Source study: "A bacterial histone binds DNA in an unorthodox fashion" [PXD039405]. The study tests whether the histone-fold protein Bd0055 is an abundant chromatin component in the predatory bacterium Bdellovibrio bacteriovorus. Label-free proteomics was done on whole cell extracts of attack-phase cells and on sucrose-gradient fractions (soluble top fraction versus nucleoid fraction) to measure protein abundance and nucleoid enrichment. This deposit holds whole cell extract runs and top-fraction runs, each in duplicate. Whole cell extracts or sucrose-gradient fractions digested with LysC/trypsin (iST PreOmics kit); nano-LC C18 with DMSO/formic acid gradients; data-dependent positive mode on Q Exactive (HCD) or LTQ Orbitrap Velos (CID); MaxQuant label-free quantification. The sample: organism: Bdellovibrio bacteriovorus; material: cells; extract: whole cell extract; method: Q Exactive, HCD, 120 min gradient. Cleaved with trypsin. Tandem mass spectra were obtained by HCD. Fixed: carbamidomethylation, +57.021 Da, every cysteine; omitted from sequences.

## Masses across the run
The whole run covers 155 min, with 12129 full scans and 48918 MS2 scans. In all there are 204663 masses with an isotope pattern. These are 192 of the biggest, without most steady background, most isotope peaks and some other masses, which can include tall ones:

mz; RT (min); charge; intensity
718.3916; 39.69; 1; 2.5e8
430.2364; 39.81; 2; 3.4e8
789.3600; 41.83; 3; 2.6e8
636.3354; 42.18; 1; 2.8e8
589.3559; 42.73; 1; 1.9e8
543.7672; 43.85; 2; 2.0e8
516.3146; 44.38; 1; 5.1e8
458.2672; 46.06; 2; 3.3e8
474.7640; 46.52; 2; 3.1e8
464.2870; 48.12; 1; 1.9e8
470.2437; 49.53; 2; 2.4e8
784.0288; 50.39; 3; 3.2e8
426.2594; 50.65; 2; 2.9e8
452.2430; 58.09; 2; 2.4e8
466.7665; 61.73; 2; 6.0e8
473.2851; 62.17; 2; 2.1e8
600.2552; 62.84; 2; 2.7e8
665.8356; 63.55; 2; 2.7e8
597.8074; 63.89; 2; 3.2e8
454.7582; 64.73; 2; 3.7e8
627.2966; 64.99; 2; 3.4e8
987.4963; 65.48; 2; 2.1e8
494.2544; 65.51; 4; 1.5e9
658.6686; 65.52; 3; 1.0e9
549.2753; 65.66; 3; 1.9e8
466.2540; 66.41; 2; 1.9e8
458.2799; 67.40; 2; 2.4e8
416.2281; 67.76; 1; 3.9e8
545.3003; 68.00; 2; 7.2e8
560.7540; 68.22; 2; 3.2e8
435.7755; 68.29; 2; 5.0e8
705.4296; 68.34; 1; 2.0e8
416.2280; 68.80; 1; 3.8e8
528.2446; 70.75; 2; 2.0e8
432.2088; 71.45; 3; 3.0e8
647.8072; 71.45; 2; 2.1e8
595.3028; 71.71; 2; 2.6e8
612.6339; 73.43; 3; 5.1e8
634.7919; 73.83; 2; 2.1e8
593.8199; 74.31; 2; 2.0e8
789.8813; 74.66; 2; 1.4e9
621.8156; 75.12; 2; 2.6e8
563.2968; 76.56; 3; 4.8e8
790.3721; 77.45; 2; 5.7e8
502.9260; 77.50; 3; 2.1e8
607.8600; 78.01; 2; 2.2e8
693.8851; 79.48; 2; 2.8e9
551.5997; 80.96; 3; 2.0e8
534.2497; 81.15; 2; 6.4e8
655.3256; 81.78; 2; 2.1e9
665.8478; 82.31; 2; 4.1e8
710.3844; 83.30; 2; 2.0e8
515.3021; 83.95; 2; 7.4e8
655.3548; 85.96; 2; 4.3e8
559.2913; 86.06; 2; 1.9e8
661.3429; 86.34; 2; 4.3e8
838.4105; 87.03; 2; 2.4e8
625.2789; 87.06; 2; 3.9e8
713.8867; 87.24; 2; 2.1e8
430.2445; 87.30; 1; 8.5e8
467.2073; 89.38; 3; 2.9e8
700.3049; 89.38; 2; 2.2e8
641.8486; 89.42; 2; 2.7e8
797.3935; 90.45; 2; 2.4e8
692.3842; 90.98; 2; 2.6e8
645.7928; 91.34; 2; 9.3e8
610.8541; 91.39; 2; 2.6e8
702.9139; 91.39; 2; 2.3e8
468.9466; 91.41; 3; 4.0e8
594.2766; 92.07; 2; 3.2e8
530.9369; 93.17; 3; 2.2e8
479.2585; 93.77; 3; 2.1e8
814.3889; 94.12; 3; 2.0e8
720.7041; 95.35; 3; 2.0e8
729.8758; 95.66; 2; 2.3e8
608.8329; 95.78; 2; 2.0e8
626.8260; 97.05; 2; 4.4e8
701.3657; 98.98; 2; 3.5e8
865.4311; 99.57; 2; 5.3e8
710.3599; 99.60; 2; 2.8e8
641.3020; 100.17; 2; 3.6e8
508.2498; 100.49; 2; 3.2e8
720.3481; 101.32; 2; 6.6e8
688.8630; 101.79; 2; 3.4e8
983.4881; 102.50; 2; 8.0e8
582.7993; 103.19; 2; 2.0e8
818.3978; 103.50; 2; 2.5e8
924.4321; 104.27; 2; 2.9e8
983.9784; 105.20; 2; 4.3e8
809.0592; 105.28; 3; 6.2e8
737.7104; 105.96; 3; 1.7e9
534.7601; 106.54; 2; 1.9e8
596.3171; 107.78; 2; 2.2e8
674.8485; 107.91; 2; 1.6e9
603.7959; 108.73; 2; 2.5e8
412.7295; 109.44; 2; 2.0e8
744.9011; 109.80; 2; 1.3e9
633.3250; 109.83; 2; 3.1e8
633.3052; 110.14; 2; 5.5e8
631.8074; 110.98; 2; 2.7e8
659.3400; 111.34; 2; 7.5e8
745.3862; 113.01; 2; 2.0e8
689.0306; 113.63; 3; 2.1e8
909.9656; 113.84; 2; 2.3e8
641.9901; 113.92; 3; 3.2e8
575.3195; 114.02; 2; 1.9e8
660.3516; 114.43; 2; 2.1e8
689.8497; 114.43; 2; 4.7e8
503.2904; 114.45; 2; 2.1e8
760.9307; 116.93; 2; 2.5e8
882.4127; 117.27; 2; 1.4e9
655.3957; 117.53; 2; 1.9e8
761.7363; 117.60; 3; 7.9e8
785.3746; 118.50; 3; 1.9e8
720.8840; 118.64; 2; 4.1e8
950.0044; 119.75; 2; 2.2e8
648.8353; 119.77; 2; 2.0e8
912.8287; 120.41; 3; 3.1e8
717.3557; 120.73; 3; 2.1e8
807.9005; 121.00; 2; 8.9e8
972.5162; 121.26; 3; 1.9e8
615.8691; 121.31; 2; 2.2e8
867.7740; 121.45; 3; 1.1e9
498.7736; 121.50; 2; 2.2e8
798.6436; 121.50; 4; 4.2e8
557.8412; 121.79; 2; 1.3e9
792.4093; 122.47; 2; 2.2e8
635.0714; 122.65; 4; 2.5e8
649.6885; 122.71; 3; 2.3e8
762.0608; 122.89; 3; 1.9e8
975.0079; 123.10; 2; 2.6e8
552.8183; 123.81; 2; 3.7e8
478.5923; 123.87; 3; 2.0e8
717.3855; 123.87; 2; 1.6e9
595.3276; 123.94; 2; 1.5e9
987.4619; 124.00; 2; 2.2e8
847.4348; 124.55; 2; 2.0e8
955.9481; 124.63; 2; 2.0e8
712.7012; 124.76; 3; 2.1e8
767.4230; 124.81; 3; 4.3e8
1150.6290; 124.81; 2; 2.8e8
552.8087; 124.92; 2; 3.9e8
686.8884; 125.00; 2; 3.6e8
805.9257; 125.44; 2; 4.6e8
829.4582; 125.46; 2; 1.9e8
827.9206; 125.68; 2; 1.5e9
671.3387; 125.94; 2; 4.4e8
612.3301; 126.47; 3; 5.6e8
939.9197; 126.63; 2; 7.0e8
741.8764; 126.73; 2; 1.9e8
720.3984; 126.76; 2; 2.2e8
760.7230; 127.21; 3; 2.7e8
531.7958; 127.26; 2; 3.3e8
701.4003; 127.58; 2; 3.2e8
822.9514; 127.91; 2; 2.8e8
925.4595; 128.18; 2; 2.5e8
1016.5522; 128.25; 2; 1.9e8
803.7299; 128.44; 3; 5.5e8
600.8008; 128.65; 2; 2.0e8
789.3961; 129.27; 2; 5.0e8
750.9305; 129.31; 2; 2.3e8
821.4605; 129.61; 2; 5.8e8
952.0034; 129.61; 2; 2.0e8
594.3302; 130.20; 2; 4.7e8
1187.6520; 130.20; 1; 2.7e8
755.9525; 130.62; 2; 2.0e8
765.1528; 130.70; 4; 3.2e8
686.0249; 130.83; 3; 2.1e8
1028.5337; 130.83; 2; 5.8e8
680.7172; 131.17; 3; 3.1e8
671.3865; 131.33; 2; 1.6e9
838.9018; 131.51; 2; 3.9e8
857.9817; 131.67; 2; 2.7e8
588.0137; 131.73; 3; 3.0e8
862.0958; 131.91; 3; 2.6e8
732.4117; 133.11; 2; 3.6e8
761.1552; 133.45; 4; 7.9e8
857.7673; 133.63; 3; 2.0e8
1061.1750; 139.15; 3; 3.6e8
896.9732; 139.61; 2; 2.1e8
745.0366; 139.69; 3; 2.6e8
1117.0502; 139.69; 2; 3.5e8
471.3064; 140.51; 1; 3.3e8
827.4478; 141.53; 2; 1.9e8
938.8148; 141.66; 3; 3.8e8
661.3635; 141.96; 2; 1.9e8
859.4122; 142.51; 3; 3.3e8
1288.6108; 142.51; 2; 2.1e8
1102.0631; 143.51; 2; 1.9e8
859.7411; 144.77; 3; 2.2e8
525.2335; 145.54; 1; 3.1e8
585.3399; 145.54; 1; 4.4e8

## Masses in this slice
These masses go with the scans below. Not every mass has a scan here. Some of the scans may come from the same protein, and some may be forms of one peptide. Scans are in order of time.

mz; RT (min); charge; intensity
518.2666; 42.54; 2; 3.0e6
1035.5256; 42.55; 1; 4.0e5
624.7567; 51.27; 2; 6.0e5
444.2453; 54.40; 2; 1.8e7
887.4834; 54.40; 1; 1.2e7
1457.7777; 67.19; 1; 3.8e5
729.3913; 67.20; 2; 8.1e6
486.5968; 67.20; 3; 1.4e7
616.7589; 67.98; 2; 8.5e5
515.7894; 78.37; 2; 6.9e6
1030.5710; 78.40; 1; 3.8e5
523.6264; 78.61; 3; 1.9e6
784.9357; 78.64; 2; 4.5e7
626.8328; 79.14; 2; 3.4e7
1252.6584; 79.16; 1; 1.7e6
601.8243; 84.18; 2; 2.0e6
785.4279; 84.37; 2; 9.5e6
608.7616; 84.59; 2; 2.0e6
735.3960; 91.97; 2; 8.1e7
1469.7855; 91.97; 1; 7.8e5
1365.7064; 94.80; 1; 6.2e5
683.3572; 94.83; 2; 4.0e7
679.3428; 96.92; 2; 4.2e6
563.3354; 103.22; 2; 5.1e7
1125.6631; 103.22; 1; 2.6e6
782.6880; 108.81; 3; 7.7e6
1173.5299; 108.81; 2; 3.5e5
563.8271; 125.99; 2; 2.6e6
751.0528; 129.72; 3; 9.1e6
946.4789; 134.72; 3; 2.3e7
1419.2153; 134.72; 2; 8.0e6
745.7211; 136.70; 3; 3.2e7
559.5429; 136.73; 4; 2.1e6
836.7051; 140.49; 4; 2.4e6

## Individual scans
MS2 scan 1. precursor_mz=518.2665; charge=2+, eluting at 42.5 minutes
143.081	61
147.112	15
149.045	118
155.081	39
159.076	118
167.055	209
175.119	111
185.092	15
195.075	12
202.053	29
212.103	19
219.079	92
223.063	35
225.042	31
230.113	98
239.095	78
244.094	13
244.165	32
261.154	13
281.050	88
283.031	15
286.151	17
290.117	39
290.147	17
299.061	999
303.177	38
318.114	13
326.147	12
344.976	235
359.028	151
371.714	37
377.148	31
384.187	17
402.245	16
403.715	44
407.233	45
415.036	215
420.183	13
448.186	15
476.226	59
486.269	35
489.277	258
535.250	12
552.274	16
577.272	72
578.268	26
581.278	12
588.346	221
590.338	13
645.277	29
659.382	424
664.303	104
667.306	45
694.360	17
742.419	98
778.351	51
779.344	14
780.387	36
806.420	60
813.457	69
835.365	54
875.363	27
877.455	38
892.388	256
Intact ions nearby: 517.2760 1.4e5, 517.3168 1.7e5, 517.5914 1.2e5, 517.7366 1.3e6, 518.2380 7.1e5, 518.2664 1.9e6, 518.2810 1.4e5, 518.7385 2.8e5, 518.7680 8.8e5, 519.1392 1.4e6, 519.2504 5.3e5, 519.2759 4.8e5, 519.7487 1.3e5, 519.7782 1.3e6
Possible identities:
1) SAAM(ox)AVSVQR (0.99)
Peak assignments:
  175.12 y1
  303.18 y2
  402.25 y3
  489.28 y4
  588.35 y5
  659.38 y6
  806.42 y7
  403.72 y7++
  877.46 y8
  159.08 b2
  230.11 b3
  377.15 b4
  448.19 b5
  286.15 y2-NH3
  742.42 y7-CH4SO
  371.71 y7-CH4SO++
  813.46 y8-CH4SO
  212.10 b3-H2O
  384.19 b5-CH4SO
  486.27 parent-CH4SO++
  290.12 int. AAM(ox)

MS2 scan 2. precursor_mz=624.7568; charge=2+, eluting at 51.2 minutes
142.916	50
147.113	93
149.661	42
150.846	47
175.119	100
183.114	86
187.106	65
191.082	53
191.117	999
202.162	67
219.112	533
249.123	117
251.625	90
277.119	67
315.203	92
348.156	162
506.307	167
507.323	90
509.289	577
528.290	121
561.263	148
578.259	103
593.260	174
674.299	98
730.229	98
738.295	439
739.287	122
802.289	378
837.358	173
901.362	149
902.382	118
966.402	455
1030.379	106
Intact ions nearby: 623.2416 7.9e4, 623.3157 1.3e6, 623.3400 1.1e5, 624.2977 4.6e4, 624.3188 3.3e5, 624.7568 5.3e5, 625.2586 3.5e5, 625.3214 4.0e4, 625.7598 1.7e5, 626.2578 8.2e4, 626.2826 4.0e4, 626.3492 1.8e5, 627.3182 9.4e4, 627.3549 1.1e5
Possible identities:
1) AFEVCNM(ox)SM(ox)K (0.90)
Peak assignments:
  147.11 y1
  802.29 y6
  901.36 y7
  219.11 b2
  348.16 b3
  277.12 y2-NH3
  578.26 y5-CH4SO
  738.30 y6-CH4SO
  837.36 y7-CH4SO
  966.40 y8-CH4SO
  191.12 a2

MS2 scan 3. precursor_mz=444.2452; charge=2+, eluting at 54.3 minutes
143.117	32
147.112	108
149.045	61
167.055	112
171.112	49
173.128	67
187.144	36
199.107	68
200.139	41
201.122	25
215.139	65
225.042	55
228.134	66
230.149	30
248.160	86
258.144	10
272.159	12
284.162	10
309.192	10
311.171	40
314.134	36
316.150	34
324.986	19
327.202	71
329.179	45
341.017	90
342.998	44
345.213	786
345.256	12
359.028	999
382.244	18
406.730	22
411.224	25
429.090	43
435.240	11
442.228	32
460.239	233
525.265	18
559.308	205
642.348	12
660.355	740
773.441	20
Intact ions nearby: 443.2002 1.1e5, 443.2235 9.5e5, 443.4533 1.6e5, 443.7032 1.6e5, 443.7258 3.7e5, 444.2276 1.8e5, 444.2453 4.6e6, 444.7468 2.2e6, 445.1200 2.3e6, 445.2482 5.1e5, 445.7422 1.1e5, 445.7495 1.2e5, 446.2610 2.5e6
Possible identities:
1) GGITVDPTK (0.99)
Peak assignments:
  147.11 y1
  248.16 y2
  345.21 y3
  460.24 y4
  559.31 y5
  660.36 y6
  773.44 y7
  228.13 b3
  329.18 b4
  230.15 y2-H2O
  327.20 y3-H2O
  442.23 y4-H2O
  642.35 y6-H2O
  406.73 y8-H2O++
  311.17 b4-H2O
  525.27 b6-H2O
  200.14 a3
  435.24 parent-H2O++
  143.12 int. GI-CO
  171.11 int. GI
  173.13 int. TV-CO
  187.14 int. IT-CO
  199.11 int. PT
  201.12 int. TV
  215.14 int. IT
  272.16 int. GIT
  314.13 int. DPT
  316.15 int. TVD

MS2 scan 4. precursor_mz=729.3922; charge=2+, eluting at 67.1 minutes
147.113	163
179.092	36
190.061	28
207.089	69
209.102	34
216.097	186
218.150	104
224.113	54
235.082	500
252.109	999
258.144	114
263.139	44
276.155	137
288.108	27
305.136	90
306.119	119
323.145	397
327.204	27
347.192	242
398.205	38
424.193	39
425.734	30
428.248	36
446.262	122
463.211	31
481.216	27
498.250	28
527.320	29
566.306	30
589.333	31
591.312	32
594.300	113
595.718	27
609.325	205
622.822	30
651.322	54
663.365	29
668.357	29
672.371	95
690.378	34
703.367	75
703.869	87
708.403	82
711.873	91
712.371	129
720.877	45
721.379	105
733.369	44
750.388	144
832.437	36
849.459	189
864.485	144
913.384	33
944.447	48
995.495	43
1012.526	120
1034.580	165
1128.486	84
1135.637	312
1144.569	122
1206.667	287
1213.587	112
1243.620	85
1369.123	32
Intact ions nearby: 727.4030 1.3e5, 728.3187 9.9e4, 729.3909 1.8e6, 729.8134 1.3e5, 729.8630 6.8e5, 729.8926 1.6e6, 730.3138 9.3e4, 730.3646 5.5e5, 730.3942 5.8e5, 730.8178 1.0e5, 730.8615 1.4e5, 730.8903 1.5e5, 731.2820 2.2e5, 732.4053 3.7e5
Possible identities:
1) NHATGLGVVYVAEK (0.99)
Peak assignments:
  147.11 y1
  276.16 y2
  347.19 y3
  446.26 y4
  609.33 y5
  708.40 y6
  864.49 y8
  1034.58 y10
  1135.64 y11
  1206.67 y12
  672.37 y13++
  252.11 b2
  323.15 b3
  424.19 b4
  481.22 b5
  594.30 b6
  651.32 b7
  750.39 b8
  849.46 b9
  1012.53 b10
  258.14 y2-H2O
  428.25 y4-H2O
  591.31 y5-H2O
  690.38 y6-H2O
  663.37 y13-H2O++
  235.08 b2-NH3
  305.14 b3-H2O
  306.12 b3-NH3
  463.21 b5-H2O
  733.37 b8-NH3
  832.44 b9-NH3
  995.50 b10-NH3
  498.25 b10-NH3++
  224.11 a2
  566.31 a6
  720.88 parent-NH3++
  209.10 int. HA
  263.14 int. VY
  327.20 int. GLGV

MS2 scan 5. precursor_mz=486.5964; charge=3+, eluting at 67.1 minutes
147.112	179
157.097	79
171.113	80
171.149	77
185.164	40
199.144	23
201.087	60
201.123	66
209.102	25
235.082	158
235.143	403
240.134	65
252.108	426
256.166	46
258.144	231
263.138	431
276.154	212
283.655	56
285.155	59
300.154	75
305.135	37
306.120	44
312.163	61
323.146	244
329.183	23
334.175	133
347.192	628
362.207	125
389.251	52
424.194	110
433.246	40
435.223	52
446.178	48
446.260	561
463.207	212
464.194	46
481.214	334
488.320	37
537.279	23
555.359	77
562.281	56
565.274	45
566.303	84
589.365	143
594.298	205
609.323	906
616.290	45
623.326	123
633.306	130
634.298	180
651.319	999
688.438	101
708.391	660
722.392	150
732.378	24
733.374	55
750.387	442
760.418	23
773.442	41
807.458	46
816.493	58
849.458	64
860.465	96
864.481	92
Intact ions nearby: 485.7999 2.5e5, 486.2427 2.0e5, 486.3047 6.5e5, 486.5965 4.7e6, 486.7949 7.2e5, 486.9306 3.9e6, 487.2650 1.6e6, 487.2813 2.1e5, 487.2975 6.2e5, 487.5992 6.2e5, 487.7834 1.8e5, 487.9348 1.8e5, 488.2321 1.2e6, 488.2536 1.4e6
The same neutral mass as scan 4, in a different charge state and at about the same time. The peaks in common include scan 4's b9, y1, y2, y3, y4, y5, y6 and y8.
Possible identities:
1) NHATGLGVVYVAEK (0.99)
Peak assignments:
  147.11 y1
  276.15 y2
  347.19 y3
  446.26 y4
  609.32 y5
  708.39 y6
  807.46 y7
  864.48 y8
  252.11 b2
  323.15 b3
  424.19 b4
  481.21 b5
  594.30 b6
  651.32 b7
  750.39 b8
  849.46 b9
  258.14 y2-H2O
  329.18 y3-H2O
  235.08 b2-NH3
  305.14 b3-H2O
  306.12 b3-NH3
  463.21 b5-H2O
  633.31 b7-H2O
  634.30 b7-NH3
  732.38 b8-H2O
  566.30 a6
  623.33 a7
  722.39 a8
  157.10 int. GV
  171.11 int. GL
  171.15 int. VV-CO
  199.14 int. VV
  201.09 int. AE
  209.10 int. HA
  235.14 int. VY-CO
  256.17 int. GVV
  263.14 int. VY
  300.15 int. VAE
  334.18 int. YVA
  362.21 int. VVY
  433.25 int. VYVA

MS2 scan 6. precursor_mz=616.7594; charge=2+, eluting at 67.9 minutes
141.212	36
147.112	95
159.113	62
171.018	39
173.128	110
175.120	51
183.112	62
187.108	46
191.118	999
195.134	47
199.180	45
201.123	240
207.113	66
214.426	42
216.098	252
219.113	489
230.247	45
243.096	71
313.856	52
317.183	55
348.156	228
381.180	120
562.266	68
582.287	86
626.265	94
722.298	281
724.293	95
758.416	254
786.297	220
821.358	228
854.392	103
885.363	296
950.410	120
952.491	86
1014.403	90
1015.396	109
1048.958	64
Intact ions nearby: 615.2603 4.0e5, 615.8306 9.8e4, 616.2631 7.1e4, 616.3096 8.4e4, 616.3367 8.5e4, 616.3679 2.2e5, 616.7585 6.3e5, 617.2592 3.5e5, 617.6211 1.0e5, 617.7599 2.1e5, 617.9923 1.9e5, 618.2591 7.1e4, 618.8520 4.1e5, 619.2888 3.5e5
Compared with scan 2, this peptide measures about 15.99 Da lighter. Recurring here: scan 2's b2, b3 and y1. Moved by the same mass: that scan's y6 to 786.30, y7 to 885.36.
Possible identities:
1) AFEVCNMSM(ox)K (0.95)
Peak assignments:
  147.11 y1
  381.18 y3
  626.27 y5
  786.30 y6
  885.36 y7
  1014.40 y8
  219.11 b2
  348.16 b3
  317.18 y3-CH4SO
  562.27 y5-CH4SO
  722.30 y6-CH4SO
  950.41 y8-CH4SO
  191.12 a2

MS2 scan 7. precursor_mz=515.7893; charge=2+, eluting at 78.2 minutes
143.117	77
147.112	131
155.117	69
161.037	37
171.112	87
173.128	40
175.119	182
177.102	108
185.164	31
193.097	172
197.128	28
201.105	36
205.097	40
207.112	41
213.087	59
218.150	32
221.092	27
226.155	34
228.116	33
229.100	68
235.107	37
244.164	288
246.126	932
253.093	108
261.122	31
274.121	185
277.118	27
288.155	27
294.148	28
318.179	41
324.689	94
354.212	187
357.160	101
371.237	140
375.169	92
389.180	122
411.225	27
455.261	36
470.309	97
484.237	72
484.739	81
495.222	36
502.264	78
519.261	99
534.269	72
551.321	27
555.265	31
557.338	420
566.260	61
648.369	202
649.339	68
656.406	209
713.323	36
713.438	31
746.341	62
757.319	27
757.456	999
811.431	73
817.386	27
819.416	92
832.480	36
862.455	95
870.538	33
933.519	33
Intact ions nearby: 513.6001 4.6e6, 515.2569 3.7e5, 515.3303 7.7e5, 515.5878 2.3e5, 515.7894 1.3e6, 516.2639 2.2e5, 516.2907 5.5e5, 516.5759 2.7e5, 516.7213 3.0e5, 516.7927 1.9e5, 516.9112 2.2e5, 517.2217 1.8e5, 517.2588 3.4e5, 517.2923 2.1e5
Possible identities:
1) CITVSVPVR (0.99)
Peak assignments:
  175.12 y1
  371.24 y3
  470.31 y4
  557.34 y5
  656.41 y6
  757.46 y7
  870.54 y8
  274.12 b2
  375.17 b3
  354.21 y3-NH3
  357.16 b3-H2O
  246.13 a2
  197.13 int. VP
  288.16 int. TVS
Another precursor seems to contribute: DHPAIETAFANSM(ox)K/3 at m/z 516.58, with y1 147.11, b2 253.09, y2 294.15, y4 495.22, b5 534.27, y5 566.26, y6 713.32

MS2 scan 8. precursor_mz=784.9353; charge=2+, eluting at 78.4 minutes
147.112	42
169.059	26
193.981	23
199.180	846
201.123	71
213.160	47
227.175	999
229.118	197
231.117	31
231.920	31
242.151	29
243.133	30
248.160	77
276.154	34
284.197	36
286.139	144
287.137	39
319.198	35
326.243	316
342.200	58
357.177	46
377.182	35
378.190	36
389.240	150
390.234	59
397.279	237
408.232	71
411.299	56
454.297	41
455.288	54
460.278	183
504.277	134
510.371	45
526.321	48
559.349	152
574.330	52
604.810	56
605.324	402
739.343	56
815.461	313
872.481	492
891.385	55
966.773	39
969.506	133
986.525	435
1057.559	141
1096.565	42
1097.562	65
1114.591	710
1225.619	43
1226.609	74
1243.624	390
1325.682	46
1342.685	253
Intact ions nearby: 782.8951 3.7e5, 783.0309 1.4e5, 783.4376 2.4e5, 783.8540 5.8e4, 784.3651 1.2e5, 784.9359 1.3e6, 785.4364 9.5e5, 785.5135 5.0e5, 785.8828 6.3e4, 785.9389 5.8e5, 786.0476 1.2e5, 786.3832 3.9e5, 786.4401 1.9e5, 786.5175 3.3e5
Possible identities:
1) IIVEGANGPITNAATK (0.99)
Peak assignments:
  147.11 y1
  248.16 y2
  319.20 y3
  390.23 y4
  504.28 y5
  605.32 y6
  815.46 y8
  408.23 y8++
  872.48 y9
  986.53 y10
  1057.56 y11
  1114.59 y12
  1243.62 y13
  1342.69 y14
  227.18 b2
  326.24 b3
  455.29 b4
  969.51 y10-NH3
  1096.57 y12-H2O
  1097.56 y12-NH3
  1225.62 y13-H2O
  1226.61 y13-NH3
  199.18 a2
  201.12 int. VE-CO
  213.16 int. IV
  229.12 int. VE
  286.14 int. VEG
  287.14 int. TNA
  342.20 int. IVE
  357.18 int. VEGA

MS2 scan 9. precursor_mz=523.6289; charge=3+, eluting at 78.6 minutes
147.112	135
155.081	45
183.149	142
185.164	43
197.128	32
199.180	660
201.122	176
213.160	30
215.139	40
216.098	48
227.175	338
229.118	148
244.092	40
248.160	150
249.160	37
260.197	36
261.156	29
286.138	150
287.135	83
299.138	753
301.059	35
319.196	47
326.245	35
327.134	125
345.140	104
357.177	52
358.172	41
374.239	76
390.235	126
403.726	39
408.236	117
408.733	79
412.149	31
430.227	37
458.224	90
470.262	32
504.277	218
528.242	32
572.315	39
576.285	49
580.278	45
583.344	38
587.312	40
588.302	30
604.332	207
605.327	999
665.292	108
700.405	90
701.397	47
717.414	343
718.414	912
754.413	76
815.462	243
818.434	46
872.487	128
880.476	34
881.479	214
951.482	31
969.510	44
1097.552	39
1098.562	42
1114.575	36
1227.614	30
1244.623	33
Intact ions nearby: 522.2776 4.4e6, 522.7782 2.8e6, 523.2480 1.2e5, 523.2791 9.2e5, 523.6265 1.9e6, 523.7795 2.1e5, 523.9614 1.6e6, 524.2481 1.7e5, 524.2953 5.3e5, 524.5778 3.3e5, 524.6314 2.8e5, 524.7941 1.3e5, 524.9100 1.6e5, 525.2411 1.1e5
The same neutral mass as scan 8, at another charge and at about the same time. Recurring here: scan 8's y3, y4, y5, y6, y8, y8++, y9 and y12.
Possible identities:
1) IIVEGANGPITNAATK (0.99)
Peak assignments:
  147.11 y1
  248.16 y2
  319.20 y3
  390.24 y4
  504.28 y5
  605.33 y6
  718.41 y7
  815.46 y8
  408.24 y8++
  872.49 y9
  1114.58 y12
  227.18 b2
  326.25 b3
  583.34 b6
  754.41 b8
  587.31 y6-H2O
  588.30 y6-NH3
  700.41 y7-H2O
  969.51 y10-NH3
  1097.55 y12-NH3
  199.18 a2
  155.08 int. GP
  185.16 int. IV-CO
  197.13 int. IT-H2O
  201.12 int. VE-CO
  213.16 int. IV
  215.14 int. IT
  216.10 int. TN
  229.12 int. VE
  286.14 int. VEG
  287.14 int. TNA
  357.18 int. VEGA
  358.17 int. TNAA
  1098.56 y12-NH3 M+1

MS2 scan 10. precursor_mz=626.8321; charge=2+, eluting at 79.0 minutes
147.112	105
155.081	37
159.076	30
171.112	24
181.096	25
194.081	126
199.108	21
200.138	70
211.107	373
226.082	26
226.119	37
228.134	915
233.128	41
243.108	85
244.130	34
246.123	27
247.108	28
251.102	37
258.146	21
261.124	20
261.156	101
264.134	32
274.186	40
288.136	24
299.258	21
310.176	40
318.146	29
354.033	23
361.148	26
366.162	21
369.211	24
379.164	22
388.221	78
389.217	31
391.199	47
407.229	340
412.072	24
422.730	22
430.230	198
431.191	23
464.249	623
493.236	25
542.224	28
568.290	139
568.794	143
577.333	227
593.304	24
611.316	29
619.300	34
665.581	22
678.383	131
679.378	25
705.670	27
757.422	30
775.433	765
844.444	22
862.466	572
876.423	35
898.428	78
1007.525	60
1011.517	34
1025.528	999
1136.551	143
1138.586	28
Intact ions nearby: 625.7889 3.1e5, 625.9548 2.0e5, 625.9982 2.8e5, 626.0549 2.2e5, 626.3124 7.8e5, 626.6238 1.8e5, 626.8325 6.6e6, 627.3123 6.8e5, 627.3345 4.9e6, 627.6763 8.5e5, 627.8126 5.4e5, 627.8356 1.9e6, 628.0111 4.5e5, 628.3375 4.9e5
Possible identities:
1) VQYSPTLGPYK (0.99)
Peak assignments:
  147.11 y1
  310.18 y2
  407.23 y3
  464.25 y4
  577.33 y5
  678.38 y6
  775.43 y7
  388.22 y7++
  862.47 y8
  1025.53 y9
  228.13 b2
  391.20 b3
  389.22 y3-H2O
  757.42 y7-H2O
  422.73 y8-H2O++
  1007.53 y9-H2O
  1136.55 y10-NH3
  568.29 y10-H2O++
  211.11 b2-NH3
  200.14 a2
  155.08 int. GP
  171.11 int. LG
  181.10 int. PT-H2O
  199.11 int. PT
  233.13 int. PY-CO
  251.10 int. YS
  261.12 int. PY
  318.15 int. GPY
  369.21 int. PTLG
  568.79 y10-H2O++ M+1

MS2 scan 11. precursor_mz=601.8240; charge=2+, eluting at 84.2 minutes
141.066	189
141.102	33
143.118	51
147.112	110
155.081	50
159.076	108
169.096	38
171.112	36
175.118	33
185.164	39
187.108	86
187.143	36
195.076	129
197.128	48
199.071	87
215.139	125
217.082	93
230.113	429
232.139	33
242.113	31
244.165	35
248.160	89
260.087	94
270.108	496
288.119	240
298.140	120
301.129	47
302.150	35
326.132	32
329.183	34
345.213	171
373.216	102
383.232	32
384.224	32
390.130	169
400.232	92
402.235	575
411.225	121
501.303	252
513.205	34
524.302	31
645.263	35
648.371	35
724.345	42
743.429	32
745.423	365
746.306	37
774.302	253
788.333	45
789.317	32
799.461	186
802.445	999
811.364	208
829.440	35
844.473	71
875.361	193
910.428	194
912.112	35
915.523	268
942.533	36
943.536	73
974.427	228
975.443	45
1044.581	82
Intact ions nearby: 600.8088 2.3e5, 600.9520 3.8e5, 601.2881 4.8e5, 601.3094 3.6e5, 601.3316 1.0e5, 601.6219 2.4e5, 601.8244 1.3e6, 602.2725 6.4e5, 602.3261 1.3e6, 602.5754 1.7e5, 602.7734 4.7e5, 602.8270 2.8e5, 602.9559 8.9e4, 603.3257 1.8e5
Possible identities:
1) ASEIGPFVGPTK (0.99)
Peak assignments:
  147.11 y1
  248.16 y2
  345.21 y3
  402.24 y4
  501.30 y5
  648.37 y6
  745.42 y7
  373.22 y7++
  802.45 y8
  915.52 y9
  1044.58 y10
  159.08 b2
  288.12 b3
  384.22 y4-H2O
  141.07 b2-H2O
  270.11 b3-H2O
  143.12 int. IG-CO
  155.08 int. GP
  171.11 int. IG
  199.07 int. SE-H2O
  217.08 int. SE
  302.15 int. GPF

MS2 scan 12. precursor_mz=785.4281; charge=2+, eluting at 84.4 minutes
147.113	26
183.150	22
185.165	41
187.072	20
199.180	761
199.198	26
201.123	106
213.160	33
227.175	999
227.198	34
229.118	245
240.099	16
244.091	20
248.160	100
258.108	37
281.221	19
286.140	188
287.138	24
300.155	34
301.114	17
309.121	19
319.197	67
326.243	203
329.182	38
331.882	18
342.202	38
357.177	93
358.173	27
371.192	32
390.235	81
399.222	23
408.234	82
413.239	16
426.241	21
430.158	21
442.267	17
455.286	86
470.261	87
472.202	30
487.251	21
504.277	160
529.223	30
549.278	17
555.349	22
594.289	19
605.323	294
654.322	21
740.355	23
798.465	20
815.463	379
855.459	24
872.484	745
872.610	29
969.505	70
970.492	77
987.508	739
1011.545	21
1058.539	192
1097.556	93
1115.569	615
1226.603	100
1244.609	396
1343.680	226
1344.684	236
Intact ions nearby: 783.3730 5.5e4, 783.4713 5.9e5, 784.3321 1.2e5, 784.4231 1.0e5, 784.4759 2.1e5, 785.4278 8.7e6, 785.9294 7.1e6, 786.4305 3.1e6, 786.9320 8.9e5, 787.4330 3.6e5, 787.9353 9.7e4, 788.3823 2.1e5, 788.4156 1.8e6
Compared with scan 9, this peptide measures about 0.98 Da heavier. Shared peaks include that scan's y2, y3, y4, y5, y6, y8, y8++ and y9. Shifted by that mass: that scan's y12 to 1115.57.
Possible identities:
1) IIVEGAN(deam)GPITNAATK (0.99)
Peak assignments:
  147.11 y1
  248.16 y2
  319.20 y3
  390.24 y4
  504.28 y5
  605.32 y6
  815.46 y8
  408.23 y8++
  872.48 y9
  987.51 y10
  1058.54 y11
  1115.57 y12
  1244.61 y13
  1343.68 y14
  227.18 b2
  326.24 b3
  455.29 b4
  487.25 y5-NH3
  855.46 y9-NH3
  969.51 y10-H2O
  970.49 y10-NH3
  1097.56 y12-H2O
  549.28 y12-H2O++
  1226.60 y13-H2O
  199.18 a2
  185.17 int. IV-CO
  187.07 int. EG
  201.12 int. VE-CO
  213.16 int. IV
  229.12 int. VE
  240.10 int. EGA-H2O
  244.09 int. GAN(deam)
  258.11 int. EGA
  286.14 int. VEG
  301.11 int. GAN(deam)G
  329.18 int. ITN
  342.20 int. IVE
  357.18 int. VEGA
  358.17 int. TNAA
  399.22 int. IVEG
  1344.68 y14 M+1

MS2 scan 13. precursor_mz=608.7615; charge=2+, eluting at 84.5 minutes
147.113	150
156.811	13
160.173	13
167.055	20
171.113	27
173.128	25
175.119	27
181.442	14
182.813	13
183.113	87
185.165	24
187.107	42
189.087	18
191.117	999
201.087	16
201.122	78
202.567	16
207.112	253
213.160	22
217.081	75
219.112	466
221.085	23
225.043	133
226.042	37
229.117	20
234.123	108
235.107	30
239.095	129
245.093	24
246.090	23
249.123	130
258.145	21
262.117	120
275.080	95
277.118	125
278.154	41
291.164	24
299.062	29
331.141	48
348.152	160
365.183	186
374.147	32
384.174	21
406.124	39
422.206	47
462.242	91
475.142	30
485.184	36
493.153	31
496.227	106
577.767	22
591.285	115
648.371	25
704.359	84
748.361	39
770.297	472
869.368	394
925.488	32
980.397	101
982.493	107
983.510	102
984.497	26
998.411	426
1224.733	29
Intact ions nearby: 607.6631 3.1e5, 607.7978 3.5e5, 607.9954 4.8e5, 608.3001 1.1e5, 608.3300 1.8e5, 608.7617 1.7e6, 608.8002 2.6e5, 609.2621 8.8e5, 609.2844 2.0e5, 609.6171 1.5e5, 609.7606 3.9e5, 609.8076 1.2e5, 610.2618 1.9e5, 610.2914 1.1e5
Against scan 6, the neutral mass is about 16.00 Da lighter. The peaks in common include scan 6's b2, b3 and y1. Moved by the same mass: scan 6's y3 to 365.18, y6 to 770.30, y7 to 869.37, y8 to 998.41.
Possible identities:
1) AFEVCNMSMK (0.99)
Peak assignments:
  147.11 y1
  278.15 y2
  365.18 y3
  496.23 y4
  770.30 y6
  869.37 y7
  998.41 y8
  219.11 b2
  348.15 b3
  980.40 y8-H2O
  191.12 a2
  201.12 int. EV-CO
  229.12 int. EV
  246.09 int. NM
  249.12 int. FE-CO
  275.08 int. CN
  277.12 int. FE
  374.15 int. VCN
  406.12 int. CNM
  493.15 int. CNMS

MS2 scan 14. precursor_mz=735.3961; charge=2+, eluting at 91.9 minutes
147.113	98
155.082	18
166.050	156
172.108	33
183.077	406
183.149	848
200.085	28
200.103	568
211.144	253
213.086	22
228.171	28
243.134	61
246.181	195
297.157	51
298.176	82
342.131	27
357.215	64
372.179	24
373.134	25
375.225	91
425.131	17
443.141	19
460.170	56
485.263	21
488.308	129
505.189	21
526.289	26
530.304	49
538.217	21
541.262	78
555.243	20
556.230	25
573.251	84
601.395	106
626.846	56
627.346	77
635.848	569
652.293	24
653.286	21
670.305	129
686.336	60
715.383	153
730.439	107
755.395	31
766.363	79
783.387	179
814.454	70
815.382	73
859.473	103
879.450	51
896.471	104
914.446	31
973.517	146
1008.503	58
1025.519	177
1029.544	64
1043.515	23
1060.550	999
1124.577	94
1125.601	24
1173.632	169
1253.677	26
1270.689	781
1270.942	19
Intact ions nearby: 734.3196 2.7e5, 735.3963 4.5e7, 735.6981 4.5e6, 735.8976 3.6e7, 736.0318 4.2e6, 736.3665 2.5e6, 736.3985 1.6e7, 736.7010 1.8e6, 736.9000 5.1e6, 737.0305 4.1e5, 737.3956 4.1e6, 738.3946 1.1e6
Possible identities:
1) AQPISNEELLEVK (0.99)
Peak assignments:
  147.11 y1
  246.18 y2
  375.23 y3
  488.31 y4
  601.40 y5
  730.44 y6
  859.47 y7
  973.52 y8
  1060.55 y9
  1173.63 y10
  1270.69 y11
  635.85 y11++
  200.10 b2
  297.16 b3
  228.17 y2-H2O
  357.22 y3-H2O
  1043.52 y9-NH3
  1253.68 y11-NH3
  626.85 y11-H2O++
  183.08 b2-NH3
  172.11 a2
  183.15 int. PI-CO
  211.14 int. PI
  298.18 int. PIS
  372.18 int. EEL
  373.13 int. NEE
  460.17 int. SNEE
  485.26 int. EELL
  541.26 int. PISNE
  670.31 int. PISNEE
  627.35 y11-H2O++ M+1
Another precursor seems to contribute: LETTVPDEYQGSAVGQINQR/3 at m/z 735.70, with b2 243.13, y4 530.30, y6 715.38, y7 814.45, y10 1029.54

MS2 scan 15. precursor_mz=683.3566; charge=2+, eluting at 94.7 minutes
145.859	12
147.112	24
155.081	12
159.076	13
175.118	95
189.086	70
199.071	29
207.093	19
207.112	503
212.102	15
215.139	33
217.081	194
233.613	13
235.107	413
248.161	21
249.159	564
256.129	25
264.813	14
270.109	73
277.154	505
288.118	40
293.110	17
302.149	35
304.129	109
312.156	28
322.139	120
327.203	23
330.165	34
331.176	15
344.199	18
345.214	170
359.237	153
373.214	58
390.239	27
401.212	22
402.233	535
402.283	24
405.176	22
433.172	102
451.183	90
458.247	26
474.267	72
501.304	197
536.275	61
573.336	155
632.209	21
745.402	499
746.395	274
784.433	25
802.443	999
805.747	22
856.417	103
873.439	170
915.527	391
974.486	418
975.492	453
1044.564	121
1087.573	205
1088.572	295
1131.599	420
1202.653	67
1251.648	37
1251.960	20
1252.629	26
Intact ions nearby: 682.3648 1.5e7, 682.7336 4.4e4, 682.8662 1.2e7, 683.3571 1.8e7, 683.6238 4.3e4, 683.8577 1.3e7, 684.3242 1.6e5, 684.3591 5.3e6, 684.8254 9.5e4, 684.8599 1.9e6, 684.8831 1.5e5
Compared with scan 11, this peptide measures about 163.07 Da heavier. Shared peaks include that scan's y2, y3, y4, y5, y7++, y8, y9 and y10. Shifted by that mass: scan 11's b2 to 322.14 (b3 here), b3 to 451.18 (b4 here).
Possible identities:
1) YASEIGPFVGPTK (0.99)
Peak assignments:
  147.11 y1
  248.16 y2
  345.21 y3
  402.23 y4
  501.30 y5
  373.21 y7++
  802.44 y8
  915.53 y9
  1044.56 y10
  1131.60 y11
  1202.65 y12
  235.11 b2
  322.14 b3
  451.18 b4
  327.20 y3-H2O
  784.43 y8-H2O
  304.13 b3-H2O
  433.17 b4-H2O
  207.11 a2
  155.08 int. GP
  159.08 int. AS
  189.09 int. SE-CO
  199.07 int. SE-H2O
  217.08 int. SE
  256.13 int. GPT
  270.11 int. ASE-H2O
  288.12 int. ASE
  302.15 int. GPF
  312.16 int. SEI-H2O
  330.17 int. SEI
  344.20 int. PFV

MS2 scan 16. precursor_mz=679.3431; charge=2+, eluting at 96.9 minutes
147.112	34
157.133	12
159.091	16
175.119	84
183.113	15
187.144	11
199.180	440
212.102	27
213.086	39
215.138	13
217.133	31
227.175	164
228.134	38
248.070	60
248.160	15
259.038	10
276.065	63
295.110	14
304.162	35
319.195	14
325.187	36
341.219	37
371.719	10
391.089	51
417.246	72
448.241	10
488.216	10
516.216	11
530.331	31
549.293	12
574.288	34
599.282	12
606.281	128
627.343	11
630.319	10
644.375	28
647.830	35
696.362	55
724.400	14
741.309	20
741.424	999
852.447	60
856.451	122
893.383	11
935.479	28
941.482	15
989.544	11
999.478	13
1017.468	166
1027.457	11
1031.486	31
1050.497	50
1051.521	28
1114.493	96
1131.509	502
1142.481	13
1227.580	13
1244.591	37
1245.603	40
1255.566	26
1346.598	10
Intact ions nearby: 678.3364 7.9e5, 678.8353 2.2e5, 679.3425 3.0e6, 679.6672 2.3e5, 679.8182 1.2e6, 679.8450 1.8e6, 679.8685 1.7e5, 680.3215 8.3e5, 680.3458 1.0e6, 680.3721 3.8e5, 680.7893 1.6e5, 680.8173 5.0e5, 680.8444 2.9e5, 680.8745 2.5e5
Possible identities:
1) IIN(deam)CDPNILER (0.70)
Peak assignments:
  175.12 y1
  304.16 y2
  417.25 y3
  530.33 y4
  644.38 y5
  741.42 y6
  856.45 y7
  1131.51 y9
  1244.59 y10
  227.18 b2
  627.34 y5-NH3
  724.40 y6-NH3
  199.18 a2
  212.10 int. PN
  213.09 int. DP
  228.13 int. NI
  248.07 int. N(deam)C-CO
  276.07 int. N(deam)C
  325.19 int. PNI
  341.22 int. NIL
  391.09 int. N(deam)CD
  1245.60 y10 M+1

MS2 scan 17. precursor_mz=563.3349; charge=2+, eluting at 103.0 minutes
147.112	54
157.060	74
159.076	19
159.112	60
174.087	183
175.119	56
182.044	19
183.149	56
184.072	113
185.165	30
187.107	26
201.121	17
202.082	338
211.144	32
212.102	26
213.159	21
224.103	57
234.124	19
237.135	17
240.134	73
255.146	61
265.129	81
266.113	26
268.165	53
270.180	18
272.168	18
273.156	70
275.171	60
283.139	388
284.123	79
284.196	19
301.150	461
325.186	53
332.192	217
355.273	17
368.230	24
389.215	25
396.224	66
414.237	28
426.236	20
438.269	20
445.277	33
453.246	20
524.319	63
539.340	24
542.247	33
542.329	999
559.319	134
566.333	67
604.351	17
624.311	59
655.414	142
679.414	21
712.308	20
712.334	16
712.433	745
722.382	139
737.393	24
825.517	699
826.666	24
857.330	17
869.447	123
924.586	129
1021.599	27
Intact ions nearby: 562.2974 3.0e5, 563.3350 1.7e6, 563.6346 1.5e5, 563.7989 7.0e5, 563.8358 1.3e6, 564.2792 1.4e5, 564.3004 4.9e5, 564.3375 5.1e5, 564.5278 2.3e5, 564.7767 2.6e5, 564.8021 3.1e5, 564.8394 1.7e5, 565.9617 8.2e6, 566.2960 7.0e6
Possible identities:
1) NSVLGLPLGGAK (0.99)
Peak assignments:
  147.11 y1
  275.17 y3
  332.19 y4
  445.28 y5
  542.33 y6
  655.41 y7
  712.43 y8
  825.52 y9
  924.59 y10
  202.08 b2
  301.15 b3
  414.24 b4
  201.12 y2-NH3
  184.07 b2-H2O
  283.14 b3-H2O
  284.12 b3-NH3
  396.22 b4-H2O
  453.25 b5-H2O
  566.33 b6-H2O
  174.09 a2
  273.16 a3
  159.11 int. SV-CO
  183.15 int. LP-CO
  185.17 int. VL-CO
  187.11 int. SV
  211.14 int. LP
  213.16 int. VL
  268.17 int. GLP
  270.18 int. VLG
  284.20 int. LGL
  325.19 int. PLGG

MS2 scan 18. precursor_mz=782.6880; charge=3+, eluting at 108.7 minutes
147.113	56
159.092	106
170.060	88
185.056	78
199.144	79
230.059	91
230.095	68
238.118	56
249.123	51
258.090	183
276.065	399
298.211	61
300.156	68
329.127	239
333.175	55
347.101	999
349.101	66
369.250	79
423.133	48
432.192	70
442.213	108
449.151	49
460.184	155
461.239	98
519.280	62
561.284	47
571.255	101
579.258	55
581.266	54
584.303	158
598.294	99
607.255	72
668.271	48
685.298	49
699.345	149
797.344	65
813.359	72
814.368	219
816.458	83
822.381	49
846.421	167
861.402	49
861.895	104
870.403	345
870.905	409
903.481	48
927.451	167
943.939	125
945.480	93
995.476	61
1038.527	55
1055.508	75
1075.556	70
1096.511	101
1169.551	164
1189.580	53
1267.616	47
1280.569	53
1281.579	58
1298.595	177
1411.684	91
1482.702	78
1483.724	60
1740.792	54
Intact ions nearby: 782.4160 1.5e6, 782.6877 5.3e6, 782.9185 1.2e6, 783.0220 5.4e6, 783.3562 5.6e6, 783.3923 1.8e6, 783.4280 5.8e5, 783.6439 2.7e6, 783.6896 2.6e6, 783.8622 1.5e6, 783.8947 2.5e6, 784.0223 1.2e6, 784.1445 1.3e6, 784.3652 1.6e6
Possible identities:
1) CDALFPCALENQIDTHNAEK (0.99)
Peak assignments:
  147.11 y1
  461.24 y4
  598.29 y5
  699.35 y6
  814.37 y7
  927.45 y8
  1055.51 y9
  1169.55 y10
  1298.60 y11
  1411.68 y12
  1482.70 y13
  870.40 y15++
  943.94 y16++
  276.07 b2
  347.10 b3
  460.18 b4
  607.26 b5
  581.27 y5-NH3
  797.34 y7-NH3
  1281.58 y11-NH3
  813.36 y14-NH3++
  861.40 y15-H2O++
  861.90 y15-NH3++
  432.19 a4
  579.26 a5
  230.10 int. PC-CO
  258.09 int. PC
  300.16 int. DAL
  329.13 int. PCA
  442.21 int. PCAL
  571.26 int. PCALE
  685.30 int. PCALEN
  870.91 y15++ M+1

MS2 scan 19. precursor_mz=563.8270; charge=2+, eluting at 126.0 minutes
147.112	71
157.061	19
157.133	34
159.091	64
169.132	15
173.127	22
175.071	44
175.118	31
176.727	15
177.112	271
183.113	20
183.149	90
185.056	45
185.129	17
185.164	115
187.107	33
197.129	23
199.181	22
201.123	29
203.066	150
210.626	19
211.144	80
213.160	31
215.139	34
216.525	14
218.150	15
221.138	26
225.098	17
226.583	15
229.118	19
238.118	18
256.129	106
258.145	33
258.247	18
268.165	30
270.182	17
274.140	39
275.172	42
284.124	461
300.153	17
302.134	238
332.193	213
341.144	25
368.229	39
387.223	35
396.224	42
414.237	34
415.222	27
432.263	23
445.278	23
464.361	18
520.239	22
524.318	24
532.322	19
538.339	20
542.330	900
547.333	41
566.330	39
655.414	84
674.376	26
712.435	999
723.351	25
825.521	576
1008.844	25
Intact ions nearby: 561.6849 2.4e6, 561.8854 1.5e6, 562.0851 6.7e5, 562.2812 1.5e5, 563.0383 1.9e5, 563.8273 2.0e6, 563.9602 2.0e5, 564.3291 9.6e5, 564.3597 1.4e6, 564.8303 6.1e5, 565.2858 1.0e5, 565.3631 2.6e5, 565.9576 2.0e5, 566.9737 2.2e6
Against scan 17, this peptide measures about 0.98 Da heavier. Recurring here: scan 17's y1, y3, y4, y5, y6, y7, y8 and y9. Moved by the same mass: that scan's b2 to 203.07, b3 to 302.13, b4 to 415.22.
Possible identities:
1) N(deam)SVLGLPLGGAK (0.99)
Peak assignments:
  147.11 y1
  218.15 y2
  275.17 y3
  332.19 y4
  445.28 y5
  542.33 y6
  655.41 y7
  712.44 y8
  825.52 y9
  203.07 b2
  302.13 b3
  415.22 b4
  201.12 y2-NH3
  258.15 y3-NH3
  185.06 b2-H2O
  284.12 b3-H2O
  175.07 a2
  274.14 a3
  387.22 a4
  183.15 int. LP-CO
  185.16 int. VL-CO
  187.11 int. SV
  211.14 int. LP
  213.16 int. VL
  268.17 int. GLP
  270.18 int. VLG
  396.22 int. PLGGA

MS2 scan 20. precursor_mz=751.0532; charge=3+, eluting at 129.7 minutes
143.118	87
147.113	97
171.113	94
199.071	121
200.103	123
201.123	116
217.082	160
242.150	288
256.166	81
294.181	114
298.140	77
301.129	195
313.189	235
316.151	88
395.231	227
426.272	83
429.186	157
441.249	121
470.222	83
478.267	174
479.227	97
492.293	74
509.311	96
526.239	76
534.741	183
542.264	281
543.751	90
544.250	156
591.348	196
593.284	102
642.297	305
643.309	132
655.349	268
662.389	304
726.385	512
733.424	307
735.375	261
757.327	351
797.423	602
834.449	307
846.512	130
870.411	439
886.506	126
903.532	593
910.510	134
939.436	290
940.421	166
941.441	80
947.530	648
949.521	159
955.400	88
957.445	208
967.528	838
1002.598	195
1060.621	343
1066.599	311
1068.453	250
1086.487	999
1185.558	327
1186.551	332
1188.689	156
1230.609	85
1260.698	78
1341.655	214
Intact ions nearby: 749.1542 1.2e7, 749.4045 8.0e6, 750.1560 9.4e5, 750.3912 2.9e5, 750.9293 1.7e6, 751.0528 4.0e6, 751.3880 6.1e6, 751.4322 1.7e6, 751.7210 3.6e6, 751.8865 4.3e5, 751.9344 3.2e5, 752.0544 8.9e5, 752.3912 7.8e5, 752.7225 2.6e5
Possible identities:
1) YHQNVDLSEVVGLAALM(ox)TFK (0.99)
Peak assignments:
  147.11 y1
  294.18 y2
  395.23 y3
  542.26 y4
  655.35 y5
  726.39 y6
  797.42 y7
  910.51 y8
  967.53 y9
  1066.60 y10
  301.13 b2
  429.19 b3
  642.30 b5
  757.33 b6
  870.41 b7
  957.45 b8
  479.23 b8++
  1086.49 b9
  543.75 b9++
  1185.56 b10
  593.28 b10++
  1341.66 b12
  478.27 y4-CH4SO
  591.35 y5-CH4SO
  662.39 y6-CH4SO
  733.42 y7-CH4SO
  846.51 y8-CH4SO
  903.53 y9-CH4SO
  949.52 y9-H2O
  1002.60 y10-CH4SO
  939.44 b8-H2O
  940.42 b8-NH3
  470.22 b8-H2O++
  534.74 b9-H2O++
  143.12 int. GL-CO
  171.11 int. GL
  199.07 int. SE-H2O
  201.12 int. LS
  217.08 int. SE
  256.17 int. VVG
  298.14 int. DLS-H2O
  316.15 int. DLS
  1186.55 b10 M+1
Another precursor seems to contribute: AGIAQILVNEGFIR/2 at m/z 750.93, with b3 242.15, b4 313.19, b5 441.25, y4 492.29, y6 735.38, y7 834.45, y8 947.53, y9 1060.62

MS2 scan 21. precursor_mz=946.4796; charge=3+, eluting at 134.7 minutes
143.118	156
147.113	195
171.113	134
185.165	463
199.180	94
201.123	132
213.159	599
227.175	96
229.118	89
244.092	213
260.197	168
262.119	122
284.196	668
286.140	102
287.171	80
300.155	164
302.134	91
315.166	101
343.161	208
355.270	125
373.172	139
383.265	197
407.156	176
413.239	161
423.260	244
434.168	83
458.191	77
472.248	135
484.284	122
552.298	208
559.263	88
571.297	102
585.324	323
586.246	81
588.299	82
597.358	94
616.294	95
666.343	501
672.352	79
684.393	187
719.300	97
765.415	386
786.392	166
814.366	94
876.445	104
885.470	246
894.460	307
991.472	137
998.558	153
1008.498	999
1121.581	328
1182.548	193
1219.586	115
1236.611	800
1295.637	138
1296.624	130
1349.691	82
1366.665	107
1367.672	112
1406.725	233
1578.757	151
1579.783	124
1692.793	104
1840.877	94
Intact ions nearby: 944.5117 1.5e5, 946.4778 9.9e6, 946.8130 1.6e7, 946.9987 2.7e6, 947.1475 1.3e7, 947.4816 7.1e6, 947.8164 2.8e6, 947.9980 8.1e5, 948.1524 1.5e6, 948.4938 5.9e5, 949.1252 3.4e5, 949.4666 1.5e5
Possible identities:
1) IVAVSDVSGGIFNGDGLDINEVNEYIK (0.99)
Peak assignments:
  147.11 y1
  260.20 y2
  423.26 y3
  552.30 y4
  666.34 y5
  765.42 y6
  894.46 y7
  1008.50 y8
  1121.58 y9
  1236.61 y10
  1349.69 y11
  1406.73 y12
  1578.76 y14
  1692.79 y15
  213.16 b2
  284.20 b3
  383.27 b4
  585.32 b6
  684.39 b7
  885.47 b10
  998.56 b11
  876.45 y7-H2O
  991.47 y8-NH3
  1219.59 y10-NH3
  185.17 a2
  355.27 a4
  143.12 int. VA-CO
  171.11 int. VA
  201.12 int. LD-CO
  229.12 int. LD
  244.09 int. NE
  262.12 int. FN
  286.14 int. DGL
  302.13 int. VSD
  315.17 int. SGGI
  343.16 int. DIN
  373.17 int. AVSD
  407.16 int. NEY
  434.17 int. FNGD

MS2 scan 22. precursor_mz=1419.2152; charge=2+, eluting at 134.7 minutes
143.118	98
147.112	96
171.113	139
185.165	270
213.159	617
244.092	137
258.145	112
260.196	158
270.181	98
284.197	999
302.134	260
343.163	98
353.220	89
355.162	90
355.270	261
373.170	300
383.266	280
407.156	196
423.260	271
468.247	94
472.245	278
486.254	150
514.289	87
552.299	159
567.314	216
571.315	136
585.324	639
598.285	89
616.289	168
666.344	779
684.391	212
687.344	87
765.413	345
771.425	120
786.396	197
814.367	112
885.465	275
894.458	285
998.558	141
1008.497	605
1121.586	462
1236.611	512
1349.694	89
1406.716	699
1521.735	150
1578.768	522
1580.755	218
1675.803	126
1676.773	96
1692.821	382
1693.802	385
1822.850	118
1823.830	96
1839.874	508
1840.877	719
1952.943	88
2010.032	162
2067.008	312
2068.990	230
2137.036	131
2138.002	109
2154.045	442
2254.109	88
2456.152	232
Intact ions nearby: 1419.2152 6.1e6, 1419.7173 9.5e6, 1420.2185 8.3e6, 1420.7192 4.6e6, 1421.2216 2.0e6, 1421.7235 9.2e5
The same neutral mass as scan 21, at another charge and at about the same time. Shared peaks include scan 21's y7, y8, y9, y10, y11, y12, y14 and y15.
Possible identities:
1) IVAVSDVSGGIFNGDGLDINEVNEYIK (0.99)
Peak assignments:
  147.11 y1
  260.20 y2
  423.26 y3
  552.30 y4
  666.34 y5
  765.41 y6
  894.46 y7
  1008.50 y8
  1121.59 y9
  1236.61 y10
  1349.69 y11
  1406.72 y12
  1521.74 y13
  1578.77 y14
  1692.82 y15
  1839.87 y16
  1952.94 y17
  2067.01 y19
  2154.05 y20
  213.16 b2
  284.20 b3
  383.27 b4
  585.32 b6
  684.39 b7
  771.43 b8
  885.47 b10
  998.56 b11
  1822.85 y16-NH3
  567.31 b6-H2O
  185.17 a2
  355.27 a4
  143.12 int. VA-CO
  171.11 int. VA
  244.09 int. NE
  258.15 int. AVS
  270.18 int. VAV
  302.13 int. VSD
  343.16 int. DIN
  373.17 int. AVSD
  407.16 int. NEY
  1840.88 y16 M+1

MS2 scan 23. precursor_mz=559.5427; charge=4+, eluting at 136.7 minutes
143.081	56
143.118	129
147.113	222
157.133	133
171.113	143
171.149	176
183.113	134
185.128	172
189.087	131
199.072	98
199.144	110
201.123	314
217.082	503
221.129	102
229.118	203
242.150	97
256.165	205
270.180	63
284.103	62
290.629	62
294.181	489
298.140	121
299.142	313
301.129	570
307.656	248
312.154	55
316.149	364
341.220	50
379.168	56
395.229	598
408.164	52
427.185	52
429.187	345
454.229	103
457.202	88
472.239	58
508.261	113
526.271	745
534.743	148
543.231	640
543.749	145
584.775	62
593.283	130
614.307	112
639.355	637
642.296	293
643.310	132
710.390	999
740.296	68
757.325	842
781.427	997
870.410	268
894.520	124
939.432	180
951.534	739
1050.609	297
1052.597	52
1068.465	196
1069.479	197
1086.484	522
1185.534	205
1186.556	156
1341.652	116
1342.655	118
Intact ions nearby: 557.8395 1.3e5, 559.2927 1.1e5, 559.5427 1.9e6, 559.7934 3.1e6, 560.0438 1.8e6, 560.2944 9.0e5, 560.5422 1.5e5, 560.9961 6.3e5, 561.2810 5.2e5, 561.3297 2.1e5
Compared with scan 20, this peptide measures about 16.00 Da lighter. Recurring here: that scan's b7, b9, b9++, b10++, b12, y1, y2 and y3. Shifted by that mass: scan 20's y4 to 526.27, y5 to 639.36, y6 to 710.39, y7 to 781.43, y8 to 894.52.
Possible identities:
1) YHQNVDLSEVVGLAALMTFK (0.99)
Peak assignments:
  147.11 y1
  294.18 y2
  395.23 y3
  526.27 y4
  639.36 y5
  710.39 y6
  781.43 y7
  894.52 y8
  951.53 y9
  1050.61 y10
  301.13 b2
  429.19 b3
  543.23 b4
  642.30 b5
  757.33 b6
  379.17 b6++
  870.41 b7
  1086.48 b9
  543.75 b9++
  593.28 b10++
  1341.65 b12
  508.26 y4-H2O
  740.30 b6-NH3
  939.43 b8-H2O
  1068.47 b9-H2O
  534.74 b9-H2O++
  614.31 a5
  143.08 int. AA
  143.12 int. GL-CO
  157.13 int. LA-CO
  171.11 int. GL
  171.15 int. VV-CO
  183.11 int. LS-H2O
  185.13 int. LA
  189.09 int. SE-CO
  199.07 int. SE-H2O
  199.14 int. VV
  201.12 int. LS
  217.08 int. SE
  229.12 int. DL
  242.15 int. GLA
  256.17 int. VVG
  270.18 int. VGL
  298.14 int. DLS-H2O
  316.15 int. DLS
  341.22 int. VGLA
  457.20 int. QNVD
  1342.66 b12 M+1

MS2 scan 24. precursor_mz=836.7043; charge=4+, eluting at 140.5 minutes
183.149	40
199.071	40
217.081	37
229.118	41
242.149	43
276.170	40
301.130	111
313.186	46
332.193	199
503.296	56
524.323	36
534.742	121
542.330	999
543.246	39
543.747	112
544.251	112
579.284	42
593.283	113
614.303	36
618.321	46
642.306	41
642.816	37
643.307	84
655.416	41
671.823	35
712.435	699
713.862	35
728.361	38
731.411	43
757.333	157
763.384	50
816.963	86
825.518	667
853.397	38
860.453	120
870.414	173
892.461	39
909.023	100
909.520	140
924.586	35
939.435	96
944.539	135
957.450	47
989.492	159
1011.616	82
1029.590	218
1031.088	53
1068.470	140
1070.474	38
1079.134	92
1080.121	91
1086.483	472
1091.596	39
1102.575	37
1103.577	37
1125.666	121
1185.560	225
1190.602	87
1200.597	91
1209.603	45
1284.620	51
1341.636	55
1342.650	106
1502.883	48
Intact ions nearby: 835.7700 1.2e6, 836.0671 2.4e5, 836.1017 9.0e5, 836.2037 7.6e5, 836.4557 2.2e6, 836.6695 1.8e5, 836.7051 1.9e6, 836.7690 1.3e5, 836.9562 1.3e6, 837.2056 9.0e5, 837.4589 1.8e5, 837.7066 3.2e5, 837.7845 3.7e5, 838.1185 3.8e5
Possible identities:
1) YHQNVDLSEVVGLAALMTFKNSVLGLPLGGAK isolated at M+2 (0.99)
Peak assignments:
  332.19 y4
  542.33 y6
  655.42 y7
  712.44 y8
  825.52 y9
  924.59 y10
  1011.62 y11
  1125.67 y12
  816.96 y16++
  909.02 y18++
  944.54 y19++
  1029.59 y21++
  1079.13 y22++
  301.13 b2
  642.31 b5
  757.33 b6
  870.41 b7
  957.45 b8
  1086.48 b9
  543.75 b9++
  1185.56 b10
  593.28 b10++
  1284.62 b11
  642.82 b11++
  1341.64 b12
  763.38 b14++
  1209.60 b22++
  853.40 b7-NH3
  939.44 b8-H2O
  1068.47 b9-H2O
  534.74 b9-H2O++
  1200.60 b22-H2O++
  614.30 a5
  199.07 int. SE-H2O
  217.08 int. SE
  229.12 int. DL
  242.15 int. GLA
  276.17 int. FK
  313.19 int. GLAA
  544.25 b9++ M+1
  643.31 b5 M+1
  909.52 y18++ M+1
  1342.65 b12 M+1

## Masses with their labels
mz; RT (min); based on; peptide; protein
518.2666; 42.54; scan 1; SAAM(ox)AVSVQR; Glutamate dehydrogenase (Q6MPX2)
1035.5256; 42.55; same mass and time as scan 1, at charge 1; SAAM(ox)AVSVQR; Glutamate dehydrogenase (Q6MPX2)
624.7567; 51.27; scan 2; AFEVCNM(ox)SM(ox)K; Glutamate dehydrogenase (Q6MPX2)
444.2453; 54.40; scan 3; GGITVDPTK; Glutamate dehydrogenase (Q6MPX2)
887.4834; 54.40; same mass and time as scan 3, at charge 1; GGITVDPTK; Glutamate dehydrogenase (Q6MPX2)
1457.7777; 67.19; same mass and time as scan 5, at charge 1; NHATGLGVVYVAEK; Glutamate dehydrogenase (Q6MPX2)
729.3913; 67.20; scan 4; NHATGLGVVYVAEK; Glutamate dehydrogenase (Q6MPX2)
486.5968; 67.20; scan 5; NHATGLGVVYVAEK; Glutamate dehydrogenase (Q6MPX2)
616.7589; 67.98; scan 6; AFEVCNMSM(ox)K; Glutamate dehydrogenase (Q6MPX2)
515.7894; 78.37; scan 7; CITVSVPVR; Glutamate dehydrogenase (Q6MPX2)
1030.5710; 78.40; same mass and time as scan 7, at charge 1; CITVSVPVR; Glutamate dehydrogenase (Q6MPX2)
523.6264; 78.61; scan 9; IIVEGANGPITNAATK; Glutamate dehydrogenase (Q6MPX2)
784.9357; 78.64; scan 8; IIVEGANGPITNAATK; Glutamate dehydrogenase (Q6MPX2)
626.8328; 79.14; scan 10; VQYSPTLGPYK; Glutamate dehydrogenase (Q6MPX2)
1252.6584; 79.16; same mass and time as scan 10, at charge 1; VQYSPTLGPYK; Glutamate dehydrogenase (Q6MPX2)
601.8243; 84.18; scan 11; ASEIGPFVGPTK; Glutamate dehydrogenase (Q6MPX2)
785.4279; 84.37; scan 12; IIVEGAN(deam)GPITNAATK; Glutamate dehydrogenase (Q6MPX2)
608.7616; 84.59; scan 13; AFEVCNMSMK; Glutamate dehydrogenase (Q6MPX2)
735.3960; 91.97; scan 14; AQPISNEELLEVK; Glutamate dehydrogenase (Q6MPX2)
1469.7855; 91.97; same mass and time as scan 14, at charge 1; AQPISNEELLEVK; Glutamate dehydrogenase (Q6MPX2)
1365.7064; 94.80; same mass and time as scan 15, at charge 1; YASEIGPFVGPTK; Glutamate dehydrogenase (Q6MPX2)
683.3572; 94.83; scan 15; YASEIGPFVGPTK; Glutamate dehydrogenase (Q6MPX2)
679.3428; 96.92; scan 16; IIN(deam)CDPNILER (uncertain); Glutamate dehydrogenase (Q6MPX2), if the peptide is right
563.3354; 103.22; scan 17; NSVLGLPLGGAK; Glutamate dehydrogenase (Q6MPX2)
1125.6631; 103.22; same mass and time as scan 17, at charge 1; NSVLGLPLGGAK; Glutamate dehydrogenase (Q6MPX2)
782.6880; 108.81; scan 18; CDALFPCALENQIDTHNAEK; Glutamate dehydrogenase (Q6MPX2)
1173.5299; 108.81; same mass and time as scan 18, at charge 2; CDALFPCALENQIDTHNAEK; Glutamate dehydrogenase (Q6MPX2)
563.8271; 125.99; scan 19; N(deam)SVLGLPLGGAK; Glutamate dehydrogenase (Q6MPX2)
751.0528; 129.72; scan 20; YHQNVDLSEVVGLAALM(ox)TFK; Glutamate dehydrogenase (Q6MPX2)
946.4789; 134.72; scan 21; IVAVSDVSGGIFNGDGLDINEVNEYIK; Glutamate dehydrogenase (Q6MPX2)
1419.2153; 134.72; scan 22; IVAVSDVSGGIFNGDGLDINEVNEYIK; Glutamate dehydrogenase (Q6MPX2)
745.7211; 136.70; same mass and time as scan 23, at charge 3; YHQNVDLSEVVGLAALMTFK; Glutamate dehydrogenase (Q6MPX2)
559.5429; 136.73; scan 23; YHQNVDLSEVVGLAALMTFK; Glutamate dehydrogenase (Q6MPX2)
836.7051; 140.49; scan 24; YHQNVDLSEVVGLAALMTFKNSVLGLPLGGAK isolated at M+2; Glutamate dehydrogenase (Q6MPX2)

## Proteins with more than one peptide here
- Scans 1, 2, 3, 4, 5, 6, 7, 8, 9, 10, 11, 12, 13, 14, 15, 17, 18, 19, 20, 21, 22, 23 and 24: 15 peptides of Glutamate dehydrogenase (Bd0717, Q6MPX2). These scans cover residues 44-52, 66-76, 81-121, 134-146, 194-217, 244-270, 281-313, 318-333 and 402-411 of its 424 residues. Scan 16 may belong here too.